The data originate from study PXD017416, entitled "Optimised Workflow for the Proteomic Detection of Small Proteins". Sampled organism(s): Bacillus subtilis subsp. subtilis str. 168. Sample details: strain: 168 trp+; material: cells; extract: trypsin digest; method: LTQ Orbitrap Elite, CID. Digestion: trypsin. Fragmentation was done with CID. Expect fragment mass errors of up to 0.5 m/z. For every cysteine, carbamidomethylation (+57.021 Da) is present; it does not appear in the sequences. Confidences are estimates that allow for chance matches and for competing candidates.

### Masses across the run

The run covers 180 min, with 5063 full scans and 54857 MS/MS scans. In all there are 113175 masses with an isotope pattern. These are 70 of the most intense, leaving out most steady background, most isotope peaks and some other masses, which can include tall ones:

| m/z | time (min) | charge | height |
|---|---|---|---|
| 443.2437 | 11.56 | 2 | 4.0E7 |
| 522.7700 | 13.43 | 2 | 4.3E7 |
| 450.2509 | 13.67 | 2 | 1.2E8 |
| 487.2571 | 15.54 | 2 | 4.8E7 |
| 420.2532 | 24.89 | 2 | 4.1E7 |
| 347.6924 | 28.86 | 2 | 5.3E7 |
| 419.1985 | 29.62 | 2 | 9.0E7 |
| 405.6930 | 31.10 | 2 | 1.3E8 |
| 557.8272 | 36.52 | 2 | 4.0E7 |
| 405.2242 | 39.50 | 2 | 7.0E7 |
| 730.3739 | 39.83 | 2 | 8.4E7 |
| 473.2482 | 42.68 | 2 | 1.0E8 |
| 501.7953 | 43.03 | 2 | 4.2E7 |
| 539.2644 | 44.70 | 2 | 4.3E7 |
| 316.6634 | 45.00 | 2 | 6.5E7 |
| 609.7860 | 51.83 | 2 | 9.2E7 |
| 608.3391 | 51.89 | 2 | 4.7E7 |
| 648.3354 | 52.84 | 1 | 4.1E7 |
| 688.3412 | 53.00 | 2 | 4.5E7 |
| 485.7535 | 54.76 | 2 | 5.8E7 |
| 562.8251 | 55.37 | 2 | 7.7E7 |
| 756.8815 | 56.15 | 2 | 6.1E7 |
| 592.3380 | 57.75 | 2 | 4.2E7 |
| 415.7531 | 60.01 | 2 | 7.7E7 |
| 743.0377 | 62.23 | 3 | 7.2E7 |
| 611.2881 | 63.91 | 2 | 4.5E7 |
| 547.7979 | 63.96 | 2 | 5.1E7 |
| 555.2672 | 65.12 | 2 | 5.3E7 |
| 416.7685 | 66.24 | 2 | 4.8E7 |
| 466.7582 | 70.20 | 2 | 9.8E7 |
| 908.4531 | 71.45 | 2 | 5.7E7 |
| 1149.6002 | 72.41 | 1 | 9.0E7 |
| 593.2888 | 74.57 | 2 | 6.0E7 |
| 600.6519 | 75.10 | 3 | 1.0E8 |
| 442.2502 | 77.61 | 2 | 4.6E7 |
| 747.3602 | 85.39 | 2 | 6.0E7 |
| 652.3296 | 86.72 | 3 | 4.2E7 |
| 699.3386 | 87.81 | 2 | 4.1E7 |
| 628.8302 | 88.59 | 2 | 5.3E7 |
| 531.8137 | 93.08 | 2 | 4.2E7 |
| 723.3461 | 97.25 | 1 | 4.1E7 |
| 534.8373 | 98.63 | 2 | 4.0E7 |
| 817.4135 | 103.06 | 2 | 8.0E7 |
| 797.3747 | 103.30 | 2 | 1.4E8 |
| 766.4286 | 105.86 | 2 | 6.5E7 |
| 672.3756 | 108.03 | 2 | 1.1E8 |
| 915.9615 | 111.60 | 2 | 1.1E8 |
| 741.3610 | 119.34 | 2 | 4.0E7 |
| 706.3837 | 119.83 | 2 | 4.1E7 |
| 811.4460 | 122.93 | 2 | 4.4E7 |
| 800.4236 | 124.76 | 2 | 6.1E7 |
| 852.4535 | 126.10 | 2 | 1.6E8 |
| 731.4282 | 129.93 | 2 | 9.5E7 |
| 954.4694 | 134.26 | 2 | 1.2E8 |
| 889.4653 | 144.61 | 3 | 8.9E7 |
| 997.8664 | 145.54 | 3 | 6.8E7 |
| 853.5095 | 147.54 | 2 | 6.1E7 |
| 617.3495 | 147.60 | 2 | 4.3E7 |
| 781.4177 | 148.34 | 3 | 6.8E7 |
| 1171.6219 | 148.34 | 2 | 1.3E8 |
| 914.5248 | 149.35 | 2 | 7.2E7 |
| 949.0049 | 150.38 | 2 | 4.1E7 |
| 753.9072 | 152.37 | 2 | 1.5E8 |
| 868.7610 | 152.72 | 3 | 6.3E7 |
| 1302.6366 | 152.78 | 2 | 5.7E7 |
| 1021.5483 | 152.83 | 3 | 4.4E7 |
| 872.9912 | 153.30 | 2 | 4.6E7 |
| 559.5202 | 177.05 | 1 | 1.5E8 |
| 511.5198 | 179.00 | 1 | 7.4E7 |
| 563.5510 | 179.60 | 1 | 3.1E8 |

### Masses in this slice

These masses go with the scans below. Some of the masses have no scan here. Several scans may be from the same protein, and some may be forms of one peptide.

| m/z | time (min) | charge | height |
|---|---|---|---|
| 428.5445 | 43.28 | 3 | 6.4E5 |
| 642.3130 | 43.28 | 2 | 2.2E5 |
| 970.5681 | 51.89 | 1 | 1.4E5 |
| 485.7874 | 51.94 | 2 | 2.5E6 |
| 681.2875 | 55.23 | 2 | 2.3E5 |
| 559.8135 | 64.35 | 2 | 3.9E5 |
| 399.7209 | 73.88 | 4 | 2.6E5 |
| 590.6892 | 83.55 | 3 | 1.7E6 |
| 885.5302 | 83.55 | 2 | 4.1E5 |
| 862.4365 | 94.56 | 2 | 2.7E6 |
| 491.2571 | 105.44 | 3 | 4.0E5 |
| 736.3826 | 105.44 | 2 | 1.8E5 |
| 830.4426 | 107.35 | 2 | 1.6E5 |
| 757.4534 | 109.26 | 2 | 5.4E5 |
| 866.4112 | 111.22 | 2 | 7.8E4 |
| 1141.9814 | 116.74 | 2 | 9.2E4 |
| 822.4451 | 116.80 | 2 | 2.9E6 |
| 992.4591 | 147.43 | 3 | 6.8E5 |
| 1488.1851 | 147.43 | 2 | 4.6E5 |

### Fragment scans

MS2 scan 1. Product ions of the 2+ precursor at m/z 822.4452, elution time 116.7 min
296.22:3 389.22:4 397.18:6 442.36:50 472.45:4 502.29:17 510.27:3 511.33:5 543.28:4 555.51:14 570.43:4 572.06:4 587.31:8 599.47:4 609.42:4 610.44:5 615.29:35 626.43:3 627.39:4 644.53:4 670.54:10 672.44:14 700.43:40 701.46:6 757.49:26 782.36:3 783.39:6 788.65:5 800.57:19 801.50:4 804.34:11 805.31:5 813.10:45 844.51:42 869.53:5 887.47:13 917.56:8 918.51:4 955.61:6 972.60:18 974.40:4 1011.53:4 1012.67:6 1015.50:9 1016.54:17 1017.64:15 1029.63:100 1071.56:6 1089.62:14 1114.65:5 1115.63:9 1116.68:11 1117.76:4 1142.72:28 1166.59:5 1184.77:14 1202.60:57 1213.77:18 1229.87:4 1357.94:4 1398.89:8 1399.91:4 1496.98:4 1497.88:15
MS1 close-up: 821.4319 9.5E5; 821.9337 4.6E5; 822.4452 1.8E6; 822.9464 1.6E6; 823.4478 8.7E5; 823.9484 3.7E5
Plausible peptides: {"LMWALGQSSDLPVVK": 0.99}
From: L-asparaginase 1 (ansA, P26900)
Peaks accounted for: 442.36 (y4) | 555.51 (y5 +L) | 670.54 (y6 +D) | 757.49 (y7 +S) | 844.51 (y8 +S) | 972.60 (y9 +Q) | 1029.63 (y10 +G) | 1142.72 (y11 +L) | 572.06 (y11++) | 1213.77 (y12 +A) | 700.43 (y13++ +W) | 502.29 (b4) | 615.29 (b5 +L) | 672.44 (b6 +G) | 800.57 (b7 +Q) | 887.47 (b8 +S) | 974.40 (b9 +S) | 1089.62 (b10 +D) | 1202.60 (b11 +L) | 1398.89 (b13 +PV) | 1497.88 (b14 +V) | 955.61 (y9-NH3) | 1011.53 (y10-H2O) | 1012.67 (y10-NH3) | 783.39 (b7-NH3) | 869.53 (b8-H2O) | 1071.56 (b10-H2O) | 1184.77 (b11-H2O) | 587.31 (a5) | 644.53 (a6) | 813.10 (p-H2O++) | 801.50 (b7 iso1)

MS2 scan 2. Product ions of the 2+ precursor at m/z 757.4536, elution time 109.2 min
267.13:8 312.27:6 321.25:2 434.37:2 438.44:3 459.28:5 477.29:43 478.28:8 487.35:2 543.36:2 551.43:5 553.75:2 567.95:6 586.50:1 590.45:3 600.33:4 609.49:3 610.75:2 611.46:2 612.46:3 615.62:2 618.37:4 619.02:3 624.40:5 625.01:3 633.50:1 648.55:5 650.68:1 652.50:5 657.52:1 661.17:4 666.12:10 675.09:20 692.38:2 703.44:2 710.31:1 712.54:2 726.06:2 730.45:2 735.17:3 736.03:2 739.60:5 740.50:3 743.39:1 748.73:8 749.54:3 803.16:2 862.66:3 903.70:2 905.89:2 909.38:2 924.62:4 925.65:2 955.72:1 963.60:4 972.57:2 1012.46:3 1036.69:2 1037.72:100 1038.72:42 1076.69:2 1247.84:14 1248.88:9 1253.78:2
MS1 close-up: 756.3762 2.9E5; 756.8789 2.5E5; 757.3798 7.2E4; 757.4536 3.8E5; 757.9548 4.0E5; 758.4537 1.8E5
Plausible peptides: {"KPIVITGSQIPITF": 0.99}
From: L-asparaginase 1 (ansA, P26900)
Peaks accounted for: 267.13 (y2 +TF) | 477.29 (y4 +PI) | 590.45 (y5 +I) | 862.66 (y8 +GSQ) | 963.60 (y9 +T) | 438.44 (b4) | 551.43 (b5 +I) | 652.50 (b6 +T) | 924.62 (b9 +GSQ) | 1037.72 (b10 +I) | 1247.84 (b12 +PI) | 675.09 (b13++ +T) | 459.28 (y4-H2O) | 666.12 (b13-H2O++) | 478.28 (y4 iso1) | 925.65 (b9 iso1) | 1038.72 (b10 iso1) | 1248.88 (b12 iso1)

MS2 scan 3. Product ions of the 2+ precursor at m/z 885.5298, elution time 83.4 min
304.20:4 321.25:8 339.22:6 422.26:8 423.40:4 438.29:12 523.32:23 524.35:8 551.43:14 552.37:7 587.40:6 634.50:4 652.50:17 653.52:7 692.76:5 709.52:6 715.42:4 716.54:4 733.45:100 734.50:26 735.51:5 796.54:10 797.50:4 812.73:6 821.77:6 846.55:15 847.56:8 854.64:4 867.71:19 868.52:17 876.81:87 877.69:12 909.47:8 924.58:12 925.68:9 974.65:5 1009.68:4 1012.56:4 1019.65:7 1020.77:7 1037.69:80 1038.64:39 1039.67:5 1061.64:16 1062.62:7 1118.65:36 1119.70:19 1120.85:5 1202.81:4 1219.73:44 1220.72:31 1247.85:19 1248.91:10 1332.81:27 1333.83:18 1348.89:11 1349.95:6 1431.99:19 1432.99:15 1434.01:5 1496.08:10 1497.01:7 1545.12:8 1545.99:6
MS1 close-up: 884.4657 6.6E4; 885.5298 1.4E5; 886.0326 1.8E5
Against scan 2, this peptide measures about 256.15 Da heavier. Shared peaks include scan 2's b4, b5, b6, b9, b10 and b12. Moved by the same mass: scan 2's y2 to 523.32 (y4 here), y4 to 733.45 (y6 here), y5 to 846.55 (y7 here), y8 to 1118.65 (y10 here), y9 to 1219.73 (y11 here).
Plausible peptides: {"KPIVITGSQIPITFQK": 0.99}
From: L-asparaginase 1 (ansA, P26900)
Peaks accounted for: 422.26 (y3 +FQK) | 523.32 (y4 +T) | 733.45 (y6 +PI) | 846.55 (y7 +I) | 974.65 (y8 +Q) | 1061.64 (y9 +S) | 1118.65 (y10 +G) | 1219.73 (y11 +T) | 1332.81 (y12 +I) | 1431.99 (y13 +V) | 1545.12 (y14 +I) | 821.77 (y15++ +P) | 339.22 (b3 +KPI) | 438.29 (b4 +V) | 551.43 (b5 +I) | 652.50 (b6 +T) | 709.52 (b7 +G) | 796.54 (b8 +S) | 924.58 (b9 +Q) | 1037.69 (b10 +I) | 1247.85 (b12 +PI) | 1348.89 (b13 +T) | 1496.08 (b14 +F) | 715.42 (y6-H2O) | 1202.81 (y11-NH3) | 321.25 (b3-H2O) | 634.50 (b6-H2O) | 1019.65 (b10-H2O) | 1009.68 (a10) | 876.81 (p-H2O++) | 524.35 (y4 iso1) | 552.37 (b5 iso1) | 653.52 (b6 iso1) | 734.50 (y6 iso1) | 797.50 (b8 iso1) | 847.56 (y7 iso1) | 925.68 (b9 iso1) | 1038.64 (b10 iso1) | 1062.62 (y9 iso1) | 1119.70 (y10 iso1) | 1220.72 (y11 iso1) | 1248.91 (b12 iso1) | 1333.83 (y12 iso1) | 1349.95 (b13 iso1) | 1432.99 (y13 iso1) | 1497.01 (b14 iso1) | 1545.99 (y14 iso1)

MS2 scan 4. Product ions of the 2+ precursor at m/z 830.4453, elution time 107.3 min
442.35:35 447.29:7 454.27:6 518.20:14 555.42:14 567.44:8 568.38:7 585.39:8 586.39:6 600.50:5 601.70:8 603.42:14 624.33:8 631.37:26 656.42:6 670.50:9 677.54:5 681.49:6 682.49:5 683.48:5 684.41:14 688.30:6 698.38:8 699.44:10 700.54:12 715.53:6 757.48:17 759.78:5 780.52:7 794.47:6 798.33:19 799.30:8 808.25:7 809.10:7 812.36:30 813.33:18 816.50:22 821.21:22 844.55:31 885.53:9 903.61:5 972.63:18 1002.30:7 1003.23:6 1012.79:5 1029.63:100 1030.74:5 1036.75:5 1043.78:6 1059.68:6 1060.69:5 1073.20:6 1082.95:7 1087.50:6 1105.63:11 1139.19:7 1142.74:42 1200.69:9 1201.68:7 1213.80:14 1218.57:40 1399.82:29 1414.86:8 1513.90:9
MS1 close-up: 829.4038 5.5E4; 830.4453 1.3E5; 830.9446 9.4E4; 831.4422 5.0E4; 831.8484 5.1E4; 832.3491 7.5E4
Compared with scan 1, this peptide measures about 16.00 Da heavier. Recurring here: scan 1's y6, y7, y8, y9, y10, y11, y12 and y13++. Moved by the same mass: scan 1's b4 to 518.20, b5 to 631.37, b6 to 688.30, b7 to 816.50, b8 to 903.61.
Plausible peptides: {"LM(+15.99)WALGQSSDLPVVK": 0.99}
From: L-asparaginase 1 (ansA, P26900)
Peaks accounted for: 442.35 (y4) | 555.42 (y5 +L) | 670.50 (y6 +D) | 757.48 (y7 +S) | 844.55 (y8 +S) | 972.63 (y9 +Q) | 1029.63 (y10 +G) | 1142.74 (y11 +L) | 1213.80 (y12 +A) | 1399.82 (y13 +W) | 700.54 (y13++) | 447.29 (b3 +LM(+15.99)W) | 518.20 (b4 +A) | 631.37 (b5 +L) | 688.30 (b6 +G) | 816.50 (b7 +Q) | 903.61 (b8 +S) | 1105.63 (b10 +SD) | 1218.57 (b11 +L) | 1414.86 (b13 +PV) | 1513.90 (b14 +V) | 885.53 (b8-H2O) | 1087.50 (b10-H2O) | 1200.69 (b11-H2O) | 603.42 (a5) | 1030.74 (y10 iso1)

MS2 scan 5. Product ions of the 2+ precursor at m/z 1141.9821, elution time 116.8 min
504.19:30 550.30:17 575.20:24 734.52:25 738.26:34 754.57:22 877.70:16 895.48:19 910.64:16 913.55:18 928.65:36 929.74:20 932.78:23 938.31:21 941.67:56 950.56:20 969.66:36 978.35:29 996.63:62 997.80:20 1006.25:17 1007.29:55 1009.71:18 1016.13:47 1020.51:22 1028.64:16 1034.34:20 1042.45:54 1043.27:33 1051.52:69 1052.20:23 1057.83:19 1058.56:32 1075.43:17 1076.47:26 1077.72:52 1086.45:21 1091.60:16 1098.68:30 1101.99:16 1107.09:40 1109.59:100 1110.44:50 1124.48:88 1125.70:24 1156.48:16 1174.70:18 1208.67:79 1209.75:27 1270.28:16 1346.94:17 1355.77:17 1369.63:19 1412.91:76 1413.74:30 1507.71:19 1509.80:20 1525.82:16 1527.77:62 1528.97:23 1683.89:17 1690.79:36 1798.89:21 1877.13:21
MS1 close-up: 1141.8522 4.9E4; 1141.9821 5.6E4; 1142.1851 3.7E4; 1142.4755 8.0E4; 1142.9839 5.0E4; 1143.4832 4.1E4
Plausible peptides: {"ENYDAYDGFVITHGTDTMAY": 0.99}
From: L-asparaginase 1 (ansA, P26900)
Peaks accounted for: 895.48 (y8) | 996.63 (y9 +T) | 1109.59 (y10 +I) | 1208.67 (y11 +V) | 1355.77 (y12 +F) | 1412.91 (y13 +G) | 1527.77 (y14 +D) | 1690.79 (y15 +Y) | 1877.13 (y17 +DA) | 1020.51 (y18++ +Y) | 1077.72 (y19++ +N) | 928.65 (b8) | 1075.43 (b9 +F) | 1174.70 (b10 +V) | 1525.82 (b13 +ITH) | 1683.89 (b15 +GT) | 1798.89 (b16 +D) | 950.56 (b17++ +T) | 1016.13 (b18++ +M) | 1051.52 (b19++ +A) | 1091.60 (y10-H2O) | 1509.80 (y14-H2O) | 504.19 (b4-H2O) | 575.20 (b5-H2O) | 738.26 (b6-H2O) | 1058.56 (b9-NH3) | 1156.48 (b10-H2O) | 1507.71 (b13-H2O) | 929.74 (b8 iso1) | 997.80 (y9 iso1) | 1110.44 (y10 iso1) | 1209.75 (y11 iso1) | 1413.74 (y13 iso1) | 1528.97 (y14 iso1)

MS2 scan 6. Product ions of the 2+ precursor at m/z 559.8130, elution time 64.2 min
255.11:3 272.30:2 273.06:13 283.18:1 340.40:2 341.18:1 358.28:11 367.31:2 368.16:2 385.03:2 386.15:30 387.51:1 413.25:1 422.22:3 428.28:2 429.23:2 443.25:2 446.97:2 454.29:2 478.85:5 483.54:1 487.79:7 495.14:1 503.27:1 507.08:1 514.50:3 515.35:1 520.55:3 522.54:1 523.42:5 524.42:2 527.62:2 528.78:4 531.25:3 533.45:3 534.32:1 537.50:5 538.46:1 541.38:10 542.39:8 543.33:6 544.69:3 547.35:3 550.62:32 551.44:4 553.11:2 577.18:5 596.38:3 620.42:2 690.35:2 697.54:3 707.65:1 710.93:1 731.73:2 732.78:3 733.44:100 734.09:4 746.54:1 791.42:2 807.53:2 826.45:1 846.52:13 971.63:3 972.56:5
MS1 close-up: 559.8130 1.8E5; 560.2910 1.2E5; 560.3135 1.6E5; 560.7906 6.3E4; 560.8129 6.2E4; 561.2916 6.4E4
Against scan 3, the neutral mass is about 651.43 Da lighter. The peaks in common include that scan's y3, y4, y6 and y7. Moved by the same mass: scan 3's b9 to 273.06 (b3 here), b10 to 386.15 (b4 here), b12 to 596.38 (b6 here), b13 to 697.54 (b7 here).
Plausible peptides: {"GSQIPITFQK": 0.99}
From: L-asparaginase 1 (ansA, P26900)
Peaks accounted for: 422.22 (y3 +FQK) | 523.42 (y4 +T) | 733.44 (y6 +PI) | 846.52 (y7 +I) | 487.79 (y8++ +Q) | 273.06 (b3 +GSQ) | 386.15 (b4 +I) | 596.38 (b6 +PI) | 697.54 (b7 +T) | 972.56 (b9 +FQ) | 255.11 (b3-H2O) | 358.28 (a4 or y6-H2O++) | 550.62 (p-H2O++) | 524.42 (y4 iso1)

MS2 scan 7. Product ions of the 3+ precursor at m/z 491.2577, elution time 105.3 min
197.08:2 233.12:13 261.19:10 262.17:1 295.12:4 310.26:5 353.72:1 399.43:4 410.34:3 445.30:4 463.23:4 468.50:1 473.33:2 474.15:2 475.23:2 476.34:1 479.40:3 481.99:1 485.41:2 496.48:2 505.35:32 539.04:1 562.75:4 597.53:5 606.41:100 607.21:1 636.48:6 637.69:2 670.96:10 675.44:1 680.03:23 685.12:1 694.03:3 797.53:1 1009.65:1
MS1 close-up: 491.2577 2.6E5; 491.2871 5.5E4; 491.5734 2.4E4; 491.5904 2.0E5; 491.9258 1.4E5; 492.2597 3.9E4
Plausible peptides: {"LFSDPDTWHILK": 0.99}
From: Melibiose/raffinose/stachyose import permease protein MelD (melD, O34706)
Peaks accounted for: 797.53 (y6) | 399.43 (y6++) | 1009.65 (y8 +PD) | 505.35 (y8++) | 562.75 (y9++ +D) | 606.41 (y10++ +S) | 680.03 (y11++ +F) | 261.19 (b2 +LF) | 463.23 (b4 +SD) | 670.96 (y11-H2O++) | 445.30 (b4-H2O) | 233.12 (a2)

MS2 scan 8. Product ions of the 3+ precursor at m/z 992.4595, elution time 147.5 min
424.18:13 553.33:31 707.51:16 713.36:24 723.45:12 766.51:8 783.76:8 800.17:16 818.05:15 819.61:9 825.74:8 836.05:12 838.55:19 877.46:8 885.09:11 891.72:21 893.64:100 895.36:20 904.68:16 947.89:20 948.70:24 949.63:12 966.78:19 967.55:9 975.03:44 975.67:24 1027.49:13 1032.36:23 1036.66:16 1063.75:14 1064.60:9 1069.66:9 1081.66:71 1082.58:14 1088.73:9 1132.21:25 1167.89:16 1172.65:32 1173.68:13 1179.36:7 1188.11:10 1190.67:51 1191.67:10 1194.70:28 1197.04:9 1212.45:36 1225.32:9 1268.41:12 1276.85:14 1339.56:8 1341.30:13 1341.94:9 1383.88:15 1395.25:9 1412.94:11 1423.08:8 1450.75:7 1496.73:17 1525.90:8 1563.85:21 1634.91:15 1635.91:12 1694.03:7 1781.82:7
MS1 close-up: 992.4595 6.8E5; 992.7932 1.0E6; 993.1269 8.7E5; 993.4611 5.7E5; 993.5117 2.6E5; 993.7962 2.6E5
Plausible peptides: {"SYDAFESINYPYIAFINEDGIEYNK": 0.99}
From: L-asparaginase 1 (ansA, P26900)
Peaks accounted for: 553.33 (y4) | 723.45 (y6 +GI) | 838.55 (y7 +D) | 967.55 (y8 +E) | 1081.66 (y9 +N) | 1194.70 (y10 +I) | 1412.94 (y12 +AF) | 1525.90 (y13 +I) | 893.64 (y15++ +PY) | 975.03 (y16++ +Y) | 1032.36 (y17++ +N) | 1088.73 (y18++ +I) | 1132.21 (y19++ +S) | 1197.04 (y20++ +E) | 713.36 (b6) | 1027.49 (b9 +SIN) | 1190.67 (b10 +Y) | 1450.75 (b12 +PY) | 1563.85 (b13 +I) | 1634.91 (b14 +A) | 818.05 (b14++) | 1781.82 (b15 +F) | 891.72 (b15++) | 1069.66 (b18++ +INE) | 1212.45 (b21++ +DGI) | 1276.85 (b22++ +E) | 836.05 (y14-H2O++) | 1172.65 (b10-H2O) | 1082.58 (y9 iso1) | 1173.68 (b10-H2O iso1) | 1191.67 (b10 iso1) | 1635.91 (b14 iso1)

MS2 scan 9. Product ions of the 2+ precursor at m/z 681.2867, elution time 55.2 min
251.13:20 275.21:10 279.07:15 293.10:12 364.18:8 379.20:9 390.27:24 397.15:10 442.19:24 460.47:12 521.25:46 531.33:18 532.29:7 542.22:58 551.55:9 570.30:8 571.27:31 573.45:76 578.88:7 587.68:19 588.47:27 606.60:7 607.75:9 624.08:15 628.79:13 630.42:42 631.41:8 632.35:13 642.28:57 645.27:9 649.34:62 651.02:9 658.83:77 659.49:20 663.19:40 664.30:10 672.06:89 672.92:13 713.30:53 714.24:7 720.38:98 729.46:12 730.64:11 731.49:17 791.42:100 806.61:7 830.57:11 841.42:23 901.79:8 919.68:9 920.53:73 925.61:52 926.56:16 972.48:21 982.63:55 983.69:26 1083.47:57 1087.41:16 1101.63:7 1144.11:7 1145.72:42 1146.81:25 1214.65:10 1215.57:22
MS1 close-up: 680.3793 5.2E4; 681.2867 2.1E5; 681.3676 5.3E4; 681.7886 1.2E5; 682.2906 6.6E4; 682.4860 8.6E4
Plausible peptides: {"DYYEAAQMDGAK": 0.99}
From: Melibiose/raffinose/stachyose import permease protein MelD (melD, O34706)
Peaks accounted for: 275.21 (y3 +GAK) | 390.27 (y4 +D) | 521.25 (y5 +M) | 649.34 (y6 +Q) | 720.38 (y7 +A) | 791.42 (y8 +A) | 920.53 (y9 +E) | 1083.47 (y10 +Y) | 542.22 (y10++) | 279.07 (b2 +DY) | 442.19 (b3 +Y) | 571.27 (b4 +E) | 642.28 (b5 +A) | 713.30 (b6 +A) | 841.42 (b7 +Q) | 972.48 (b8 +M) | 1087.41 (b9 +D) | 1215.57 (b11 +GA) | 632.35 (y6-NH3) | 251.13 (a2) | 672.06 (p-H2O++) | 714.24 (b6 iso1)

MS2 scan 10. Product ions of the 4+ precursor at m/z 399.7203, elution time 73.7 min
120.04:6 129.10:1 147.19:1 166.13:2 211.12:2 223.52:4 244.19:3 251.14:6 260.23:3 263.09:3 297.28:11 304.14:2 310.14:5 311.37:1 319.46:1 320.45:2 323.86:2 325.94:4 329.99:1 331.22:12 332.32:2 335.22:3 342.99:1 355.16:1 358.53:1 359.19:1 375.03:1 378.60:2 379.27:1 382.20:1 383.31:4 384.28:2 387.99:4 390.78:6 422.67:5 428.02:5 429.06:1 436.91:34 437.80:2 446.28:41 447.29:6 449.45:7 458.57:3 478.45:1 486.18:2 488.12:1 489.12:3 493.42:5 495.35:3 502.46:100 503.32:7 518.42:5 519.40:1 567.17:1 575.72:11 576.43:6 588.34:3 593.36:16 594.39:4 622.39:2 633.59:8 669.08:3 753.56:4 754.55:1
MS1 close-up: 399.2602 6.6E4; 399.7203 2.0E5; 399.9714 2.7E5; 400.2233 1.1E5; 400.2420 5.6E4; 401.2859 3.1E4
Plausible peptides: {"LHPGLKPEMFDALK": 0.99}
From: L-asparaginase 1 (ansA, P26900)
Peaks accounted for: 260.23 (y2 +LK) | 331.22 (y3 +A) | 446.28 (y4 +D) | 593.36 (y5 +F) | 297.28 (y5++) | 251.14 (b2 +LH) | 518.42 (b5 +PGL) | 436.91 (b8++ +KPE) | 502.46 (b9++ +M) | 575.72 (b10++ +F) | 120.04 (imm(F)) | 447.29 (y4 iso1) | 519.40 (b5 iso1) | 594.39 (y5 iso1)

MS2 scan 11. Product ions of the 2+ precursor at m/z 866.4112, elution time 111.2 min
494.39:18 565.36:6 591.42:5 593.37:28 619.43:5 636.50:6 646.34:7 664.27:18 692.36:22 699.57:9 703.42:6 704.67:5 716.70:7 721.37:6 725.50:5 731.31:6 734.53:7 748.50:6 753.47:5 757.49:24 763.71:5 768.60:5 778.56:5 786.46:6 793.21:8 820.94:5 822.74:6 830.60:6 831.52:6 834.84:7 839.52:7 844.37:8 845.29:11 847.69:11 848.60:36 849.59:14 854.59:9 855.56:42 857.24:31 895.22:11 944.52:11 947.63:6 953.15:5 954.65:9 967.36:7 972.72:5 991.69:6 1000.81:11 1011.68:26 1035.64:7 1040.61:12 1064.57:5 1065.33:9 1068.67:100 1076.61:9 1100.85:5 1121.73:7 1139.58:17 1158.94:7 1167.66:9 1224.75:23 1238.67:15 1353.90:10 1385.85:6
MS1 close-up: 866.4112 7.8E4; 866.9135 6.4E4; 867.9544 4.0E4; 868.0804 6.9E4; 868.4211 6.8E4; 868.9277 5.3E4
Plausible peptides: {"FACEGVGGVYVVFDGR": 0.99}
From: L-asparaginase 1 (ansA, P26900)
Peaks accounted for: 494.39 (y4) | 593.37 (y5 +V) | 692.36 (y6 +V) | 855.56 (y7 +Y) | 954.65 (y8 +V) | 1011.68 (y9 +G) | 1068.67 (y10 +G) | 1167.66 (y11 +V) | 1224.75 (y12 +G) | 1353.90 (y13 +E) | 757.49 (y14++ +C) | 565.36 (b5) | 664.27 (b6 +V) | 721.37 (b7 +G) | 778.56 (b8 +G) | 1040.61 (b10 +VY) | 1139.58 (b11 +V) | 1238.67 (b12 +V) | 1385.85 (b13 +F) | 646.34 (b6-H2O) | 703.42 (b7-H2O) | 1121.73 (b11-H2O) | 636.50 (a6) | 857.24 (p-H2O++)

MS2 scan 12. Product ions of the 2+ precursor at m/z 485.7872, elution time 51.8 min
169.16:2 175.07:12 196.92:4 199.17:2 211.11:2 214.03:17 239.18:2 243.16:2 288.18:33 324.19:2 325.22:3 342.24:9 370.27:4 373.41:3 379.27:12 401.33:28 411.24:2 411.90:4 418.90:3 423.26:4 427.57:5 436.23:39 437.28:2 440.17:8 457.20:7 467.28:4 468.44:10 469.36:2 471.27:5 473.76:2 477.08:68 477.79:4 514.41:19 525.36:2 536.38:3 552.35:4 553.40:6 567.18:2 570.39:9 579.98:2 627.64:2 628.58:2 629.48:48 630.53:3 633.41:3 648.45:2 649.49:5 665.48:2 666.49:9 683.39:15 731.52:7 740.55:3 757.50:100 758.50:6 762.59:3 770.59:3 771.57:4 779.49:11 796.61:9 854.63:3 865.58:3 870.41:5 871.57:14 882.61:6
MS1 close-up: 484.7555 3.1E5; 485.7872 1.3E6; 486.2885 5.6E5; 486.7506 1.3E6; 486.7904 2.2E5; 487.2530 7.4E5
Plausible peptides: {"VNQDLIIR": 0.99}
From: L-asparaginase 1 (ansA, P26900)
Peaks accounted for: 175.07 (y1 +R) | 288.18 (y2 +I) | 401.33 (y3 +I) | 514.41 (y4 +L) | 629.48 (y5 +D) | 757.50 (y6 +Q) | 379.27 (y6++) | 871.57 (y7 +N) | 436.23 (y7++) | 214.03 (b2 +VN) | 342.24 (b3 +Q) | 457.20 (b4 +D) | 570.39 (b5 +L) | 683.39 (b6 +I) | 796.61 (b7 +I) | 740.55 (y6-NH3) | 324.19 (b3-H2O) | 325.22 (b3-NH3) | 440.17 (b4-NH3) | 552.35 (b5-H2O) | 553.40 (b5-NH3) | 665.48 (b6-H2O) | 666.49 (b6-NH3) | 779.49 (b7-NH3) | 477.08 (p-H2O++) | 630.53 (y5 iso1) | 758.50 (y6 iso1)

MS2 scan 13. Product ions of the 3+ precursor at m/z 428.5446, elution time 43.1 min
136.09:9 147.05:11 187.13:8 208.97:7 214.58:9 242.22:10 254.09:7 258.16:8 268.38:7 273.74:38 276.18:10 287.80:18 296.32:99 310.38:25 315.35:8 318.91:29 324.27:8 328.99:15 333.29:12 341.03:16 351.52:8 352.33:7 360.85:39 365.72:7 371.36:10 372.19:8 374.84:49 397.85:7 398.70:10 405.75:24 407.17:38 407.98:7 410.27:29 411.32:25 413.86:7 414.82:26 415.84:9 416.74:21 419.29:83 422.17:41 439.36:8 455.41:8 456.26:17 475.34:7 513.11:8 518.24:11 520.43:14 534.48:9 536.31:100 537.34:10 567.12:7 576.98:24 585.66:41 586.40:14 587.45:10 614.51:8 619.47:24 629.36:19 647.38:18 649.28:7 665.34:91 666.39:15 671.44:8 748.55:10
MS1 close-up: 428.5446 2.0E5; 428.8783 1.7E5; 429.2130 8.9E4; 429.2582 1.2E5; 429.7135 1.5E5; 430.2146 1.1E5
Plausible peptides: {"LKDVYEEMEK": 0.99}
From: Putative disulfide oxidoreductase YuzD (yuzD, O32118)
Peaks accounted for: 147.05 (y1 +K) | 276.18 (y2 +E) | 407.17 (y3 +M) | 536.31 (y4 +E) | 665.34 (y5 +E) | 333.29 (y5++) | 414.82 (y6++ +Y) | 585.66 (y9++ +KDV) | 242.22 (b2 +LK) | 456.26 (b4 +DV) | 619.47 (b5 +Y) | 310.38 (b5++) | 748.55 (b6 +E) | 374.84 (b6++) | 258.16 (y2-H2O) | 518.24 (y4-H2O) | 365.72 (b6-H2O++) | 439.36 (b7++ or b4-NH3) | 136.09 (imm(Y)) | 407.98 (y3 iso1) | 537.34 (y4 iso1) | 666.39 (y5 iso1)

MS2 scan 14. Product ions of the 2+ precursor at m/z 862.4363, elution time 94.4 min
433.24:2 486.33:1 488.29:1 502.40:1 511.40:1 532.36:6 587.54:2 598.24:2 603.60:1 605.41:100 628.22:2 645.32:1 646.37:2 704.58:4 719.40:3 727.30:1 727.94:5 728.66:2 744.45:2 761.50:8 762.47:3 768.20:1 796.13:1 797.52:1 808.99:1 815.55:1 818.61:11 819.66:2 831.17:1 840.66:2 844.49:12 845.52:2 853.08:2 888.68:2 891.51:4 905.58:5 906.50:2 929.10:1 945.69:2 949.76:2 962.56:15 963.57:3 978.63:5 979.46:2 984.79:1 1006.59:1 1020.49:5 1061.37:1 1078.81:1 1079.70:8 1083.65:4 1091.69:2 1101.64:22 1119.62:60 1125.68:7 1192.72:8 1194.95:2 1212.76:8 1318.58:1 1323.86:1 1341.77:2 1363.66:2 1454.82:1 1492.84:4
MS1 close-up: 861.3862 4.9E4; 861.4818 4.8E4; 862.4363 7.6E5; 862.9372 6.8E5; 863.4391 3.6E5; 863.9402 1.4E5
Plausible peptides: {"GIVIESYGSGGVPFEGR": 0.99}
From: L-asparaginase 1 (ansA, P26900)
Peaks accounted for: 605.41 (y5) | 704.58 (y6 +V) | 761.50 (y7 +G) | 818.61 (y8 +G) | 905.58 (y9 +S) | 962.56 (y10 +G) | 1125.68 (y11 +Y) | 1212.76 (y12 +S) | 1341.77 (y13 +E) | 727.94 (y14++ +I) | 762.47 (b7) | 963.57 (b10 +GSG) | 1020.49 (b11 +G) | 1119.62 (b12 +V) | 1492.84 (b15 +PFE) | 1101.64 (b12-H2O) | 1091.69 (a12)

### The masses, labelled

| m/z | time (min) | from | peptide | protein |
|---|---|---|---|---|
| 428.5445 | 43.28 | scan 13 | LKDVYEEMEK | yuzD |
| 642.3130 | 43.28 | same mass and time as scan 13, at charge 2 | LKDVYEEMEK | yuzD |
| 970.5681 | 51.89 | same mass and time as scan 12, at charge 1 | VNQDLIIR | ansA |
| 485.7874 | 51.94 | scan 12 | VNQDLIIR | ansA |
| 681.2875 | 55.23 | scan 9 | DYYEAAQMDGAK | melD |
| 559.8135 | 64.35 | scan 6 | GSQIPITFQK | ansA |
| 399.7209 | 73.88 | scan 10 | LHPGLKPEMFDALK | ansA |
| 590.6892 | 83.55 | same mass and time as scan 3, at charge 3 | KPIVITGSQIPITFQK | ansA |
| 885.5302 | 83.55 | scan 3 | KPIVITGSQIPITFQK | ansA |
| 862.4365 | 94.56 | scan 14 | GIVIESYGSGGVPFEGR | ansA |
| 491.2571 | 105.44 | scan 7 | LFSDPDTWHILK | melD |
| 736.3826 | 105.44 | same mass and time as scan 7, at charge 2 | LFSDPDTWHILK | melD |
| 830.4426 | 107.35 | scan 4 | LM(+15.99)WALGQSSDLPVVK | ansA |
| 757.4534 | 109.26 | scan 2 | KPIVITGSQIPITF | ansA |
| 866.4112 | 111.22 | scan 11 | FACEGVGGVYVVFDGR | ansA |
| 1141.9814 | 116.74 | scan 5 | ENYDAYDGFVITHGTDTMAY | ansA |
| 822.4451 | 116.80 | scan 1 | LMWALGQSSDLPVVK | ansA |
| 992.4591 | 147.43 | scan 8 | SYDAFESINYPYIAFINEDGIEYNK | ansA |
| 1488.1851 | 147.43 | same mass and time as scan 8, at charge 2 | SYDAFESINYPYIAFINEDGIEYNK | ansA |

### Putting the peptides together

- Scans 1, 2, 3, 4, 5, 6, 8, 10, 11, 12 and 14: 10 peptides of L-asparaginase 1 (ansA, P26900). These scans cover residues 71-90, 104-119, 132-147, 161-185, 210-223, 228-244, 282-289 and 302-316 of its 329 residues.
- Scans 7 and 9: 2 peptides of Melibiose/raffinose/stachyose import permease protein MelD (melD, O34706). These scans cover residues 69-80 and 195-206 of its 303 residues.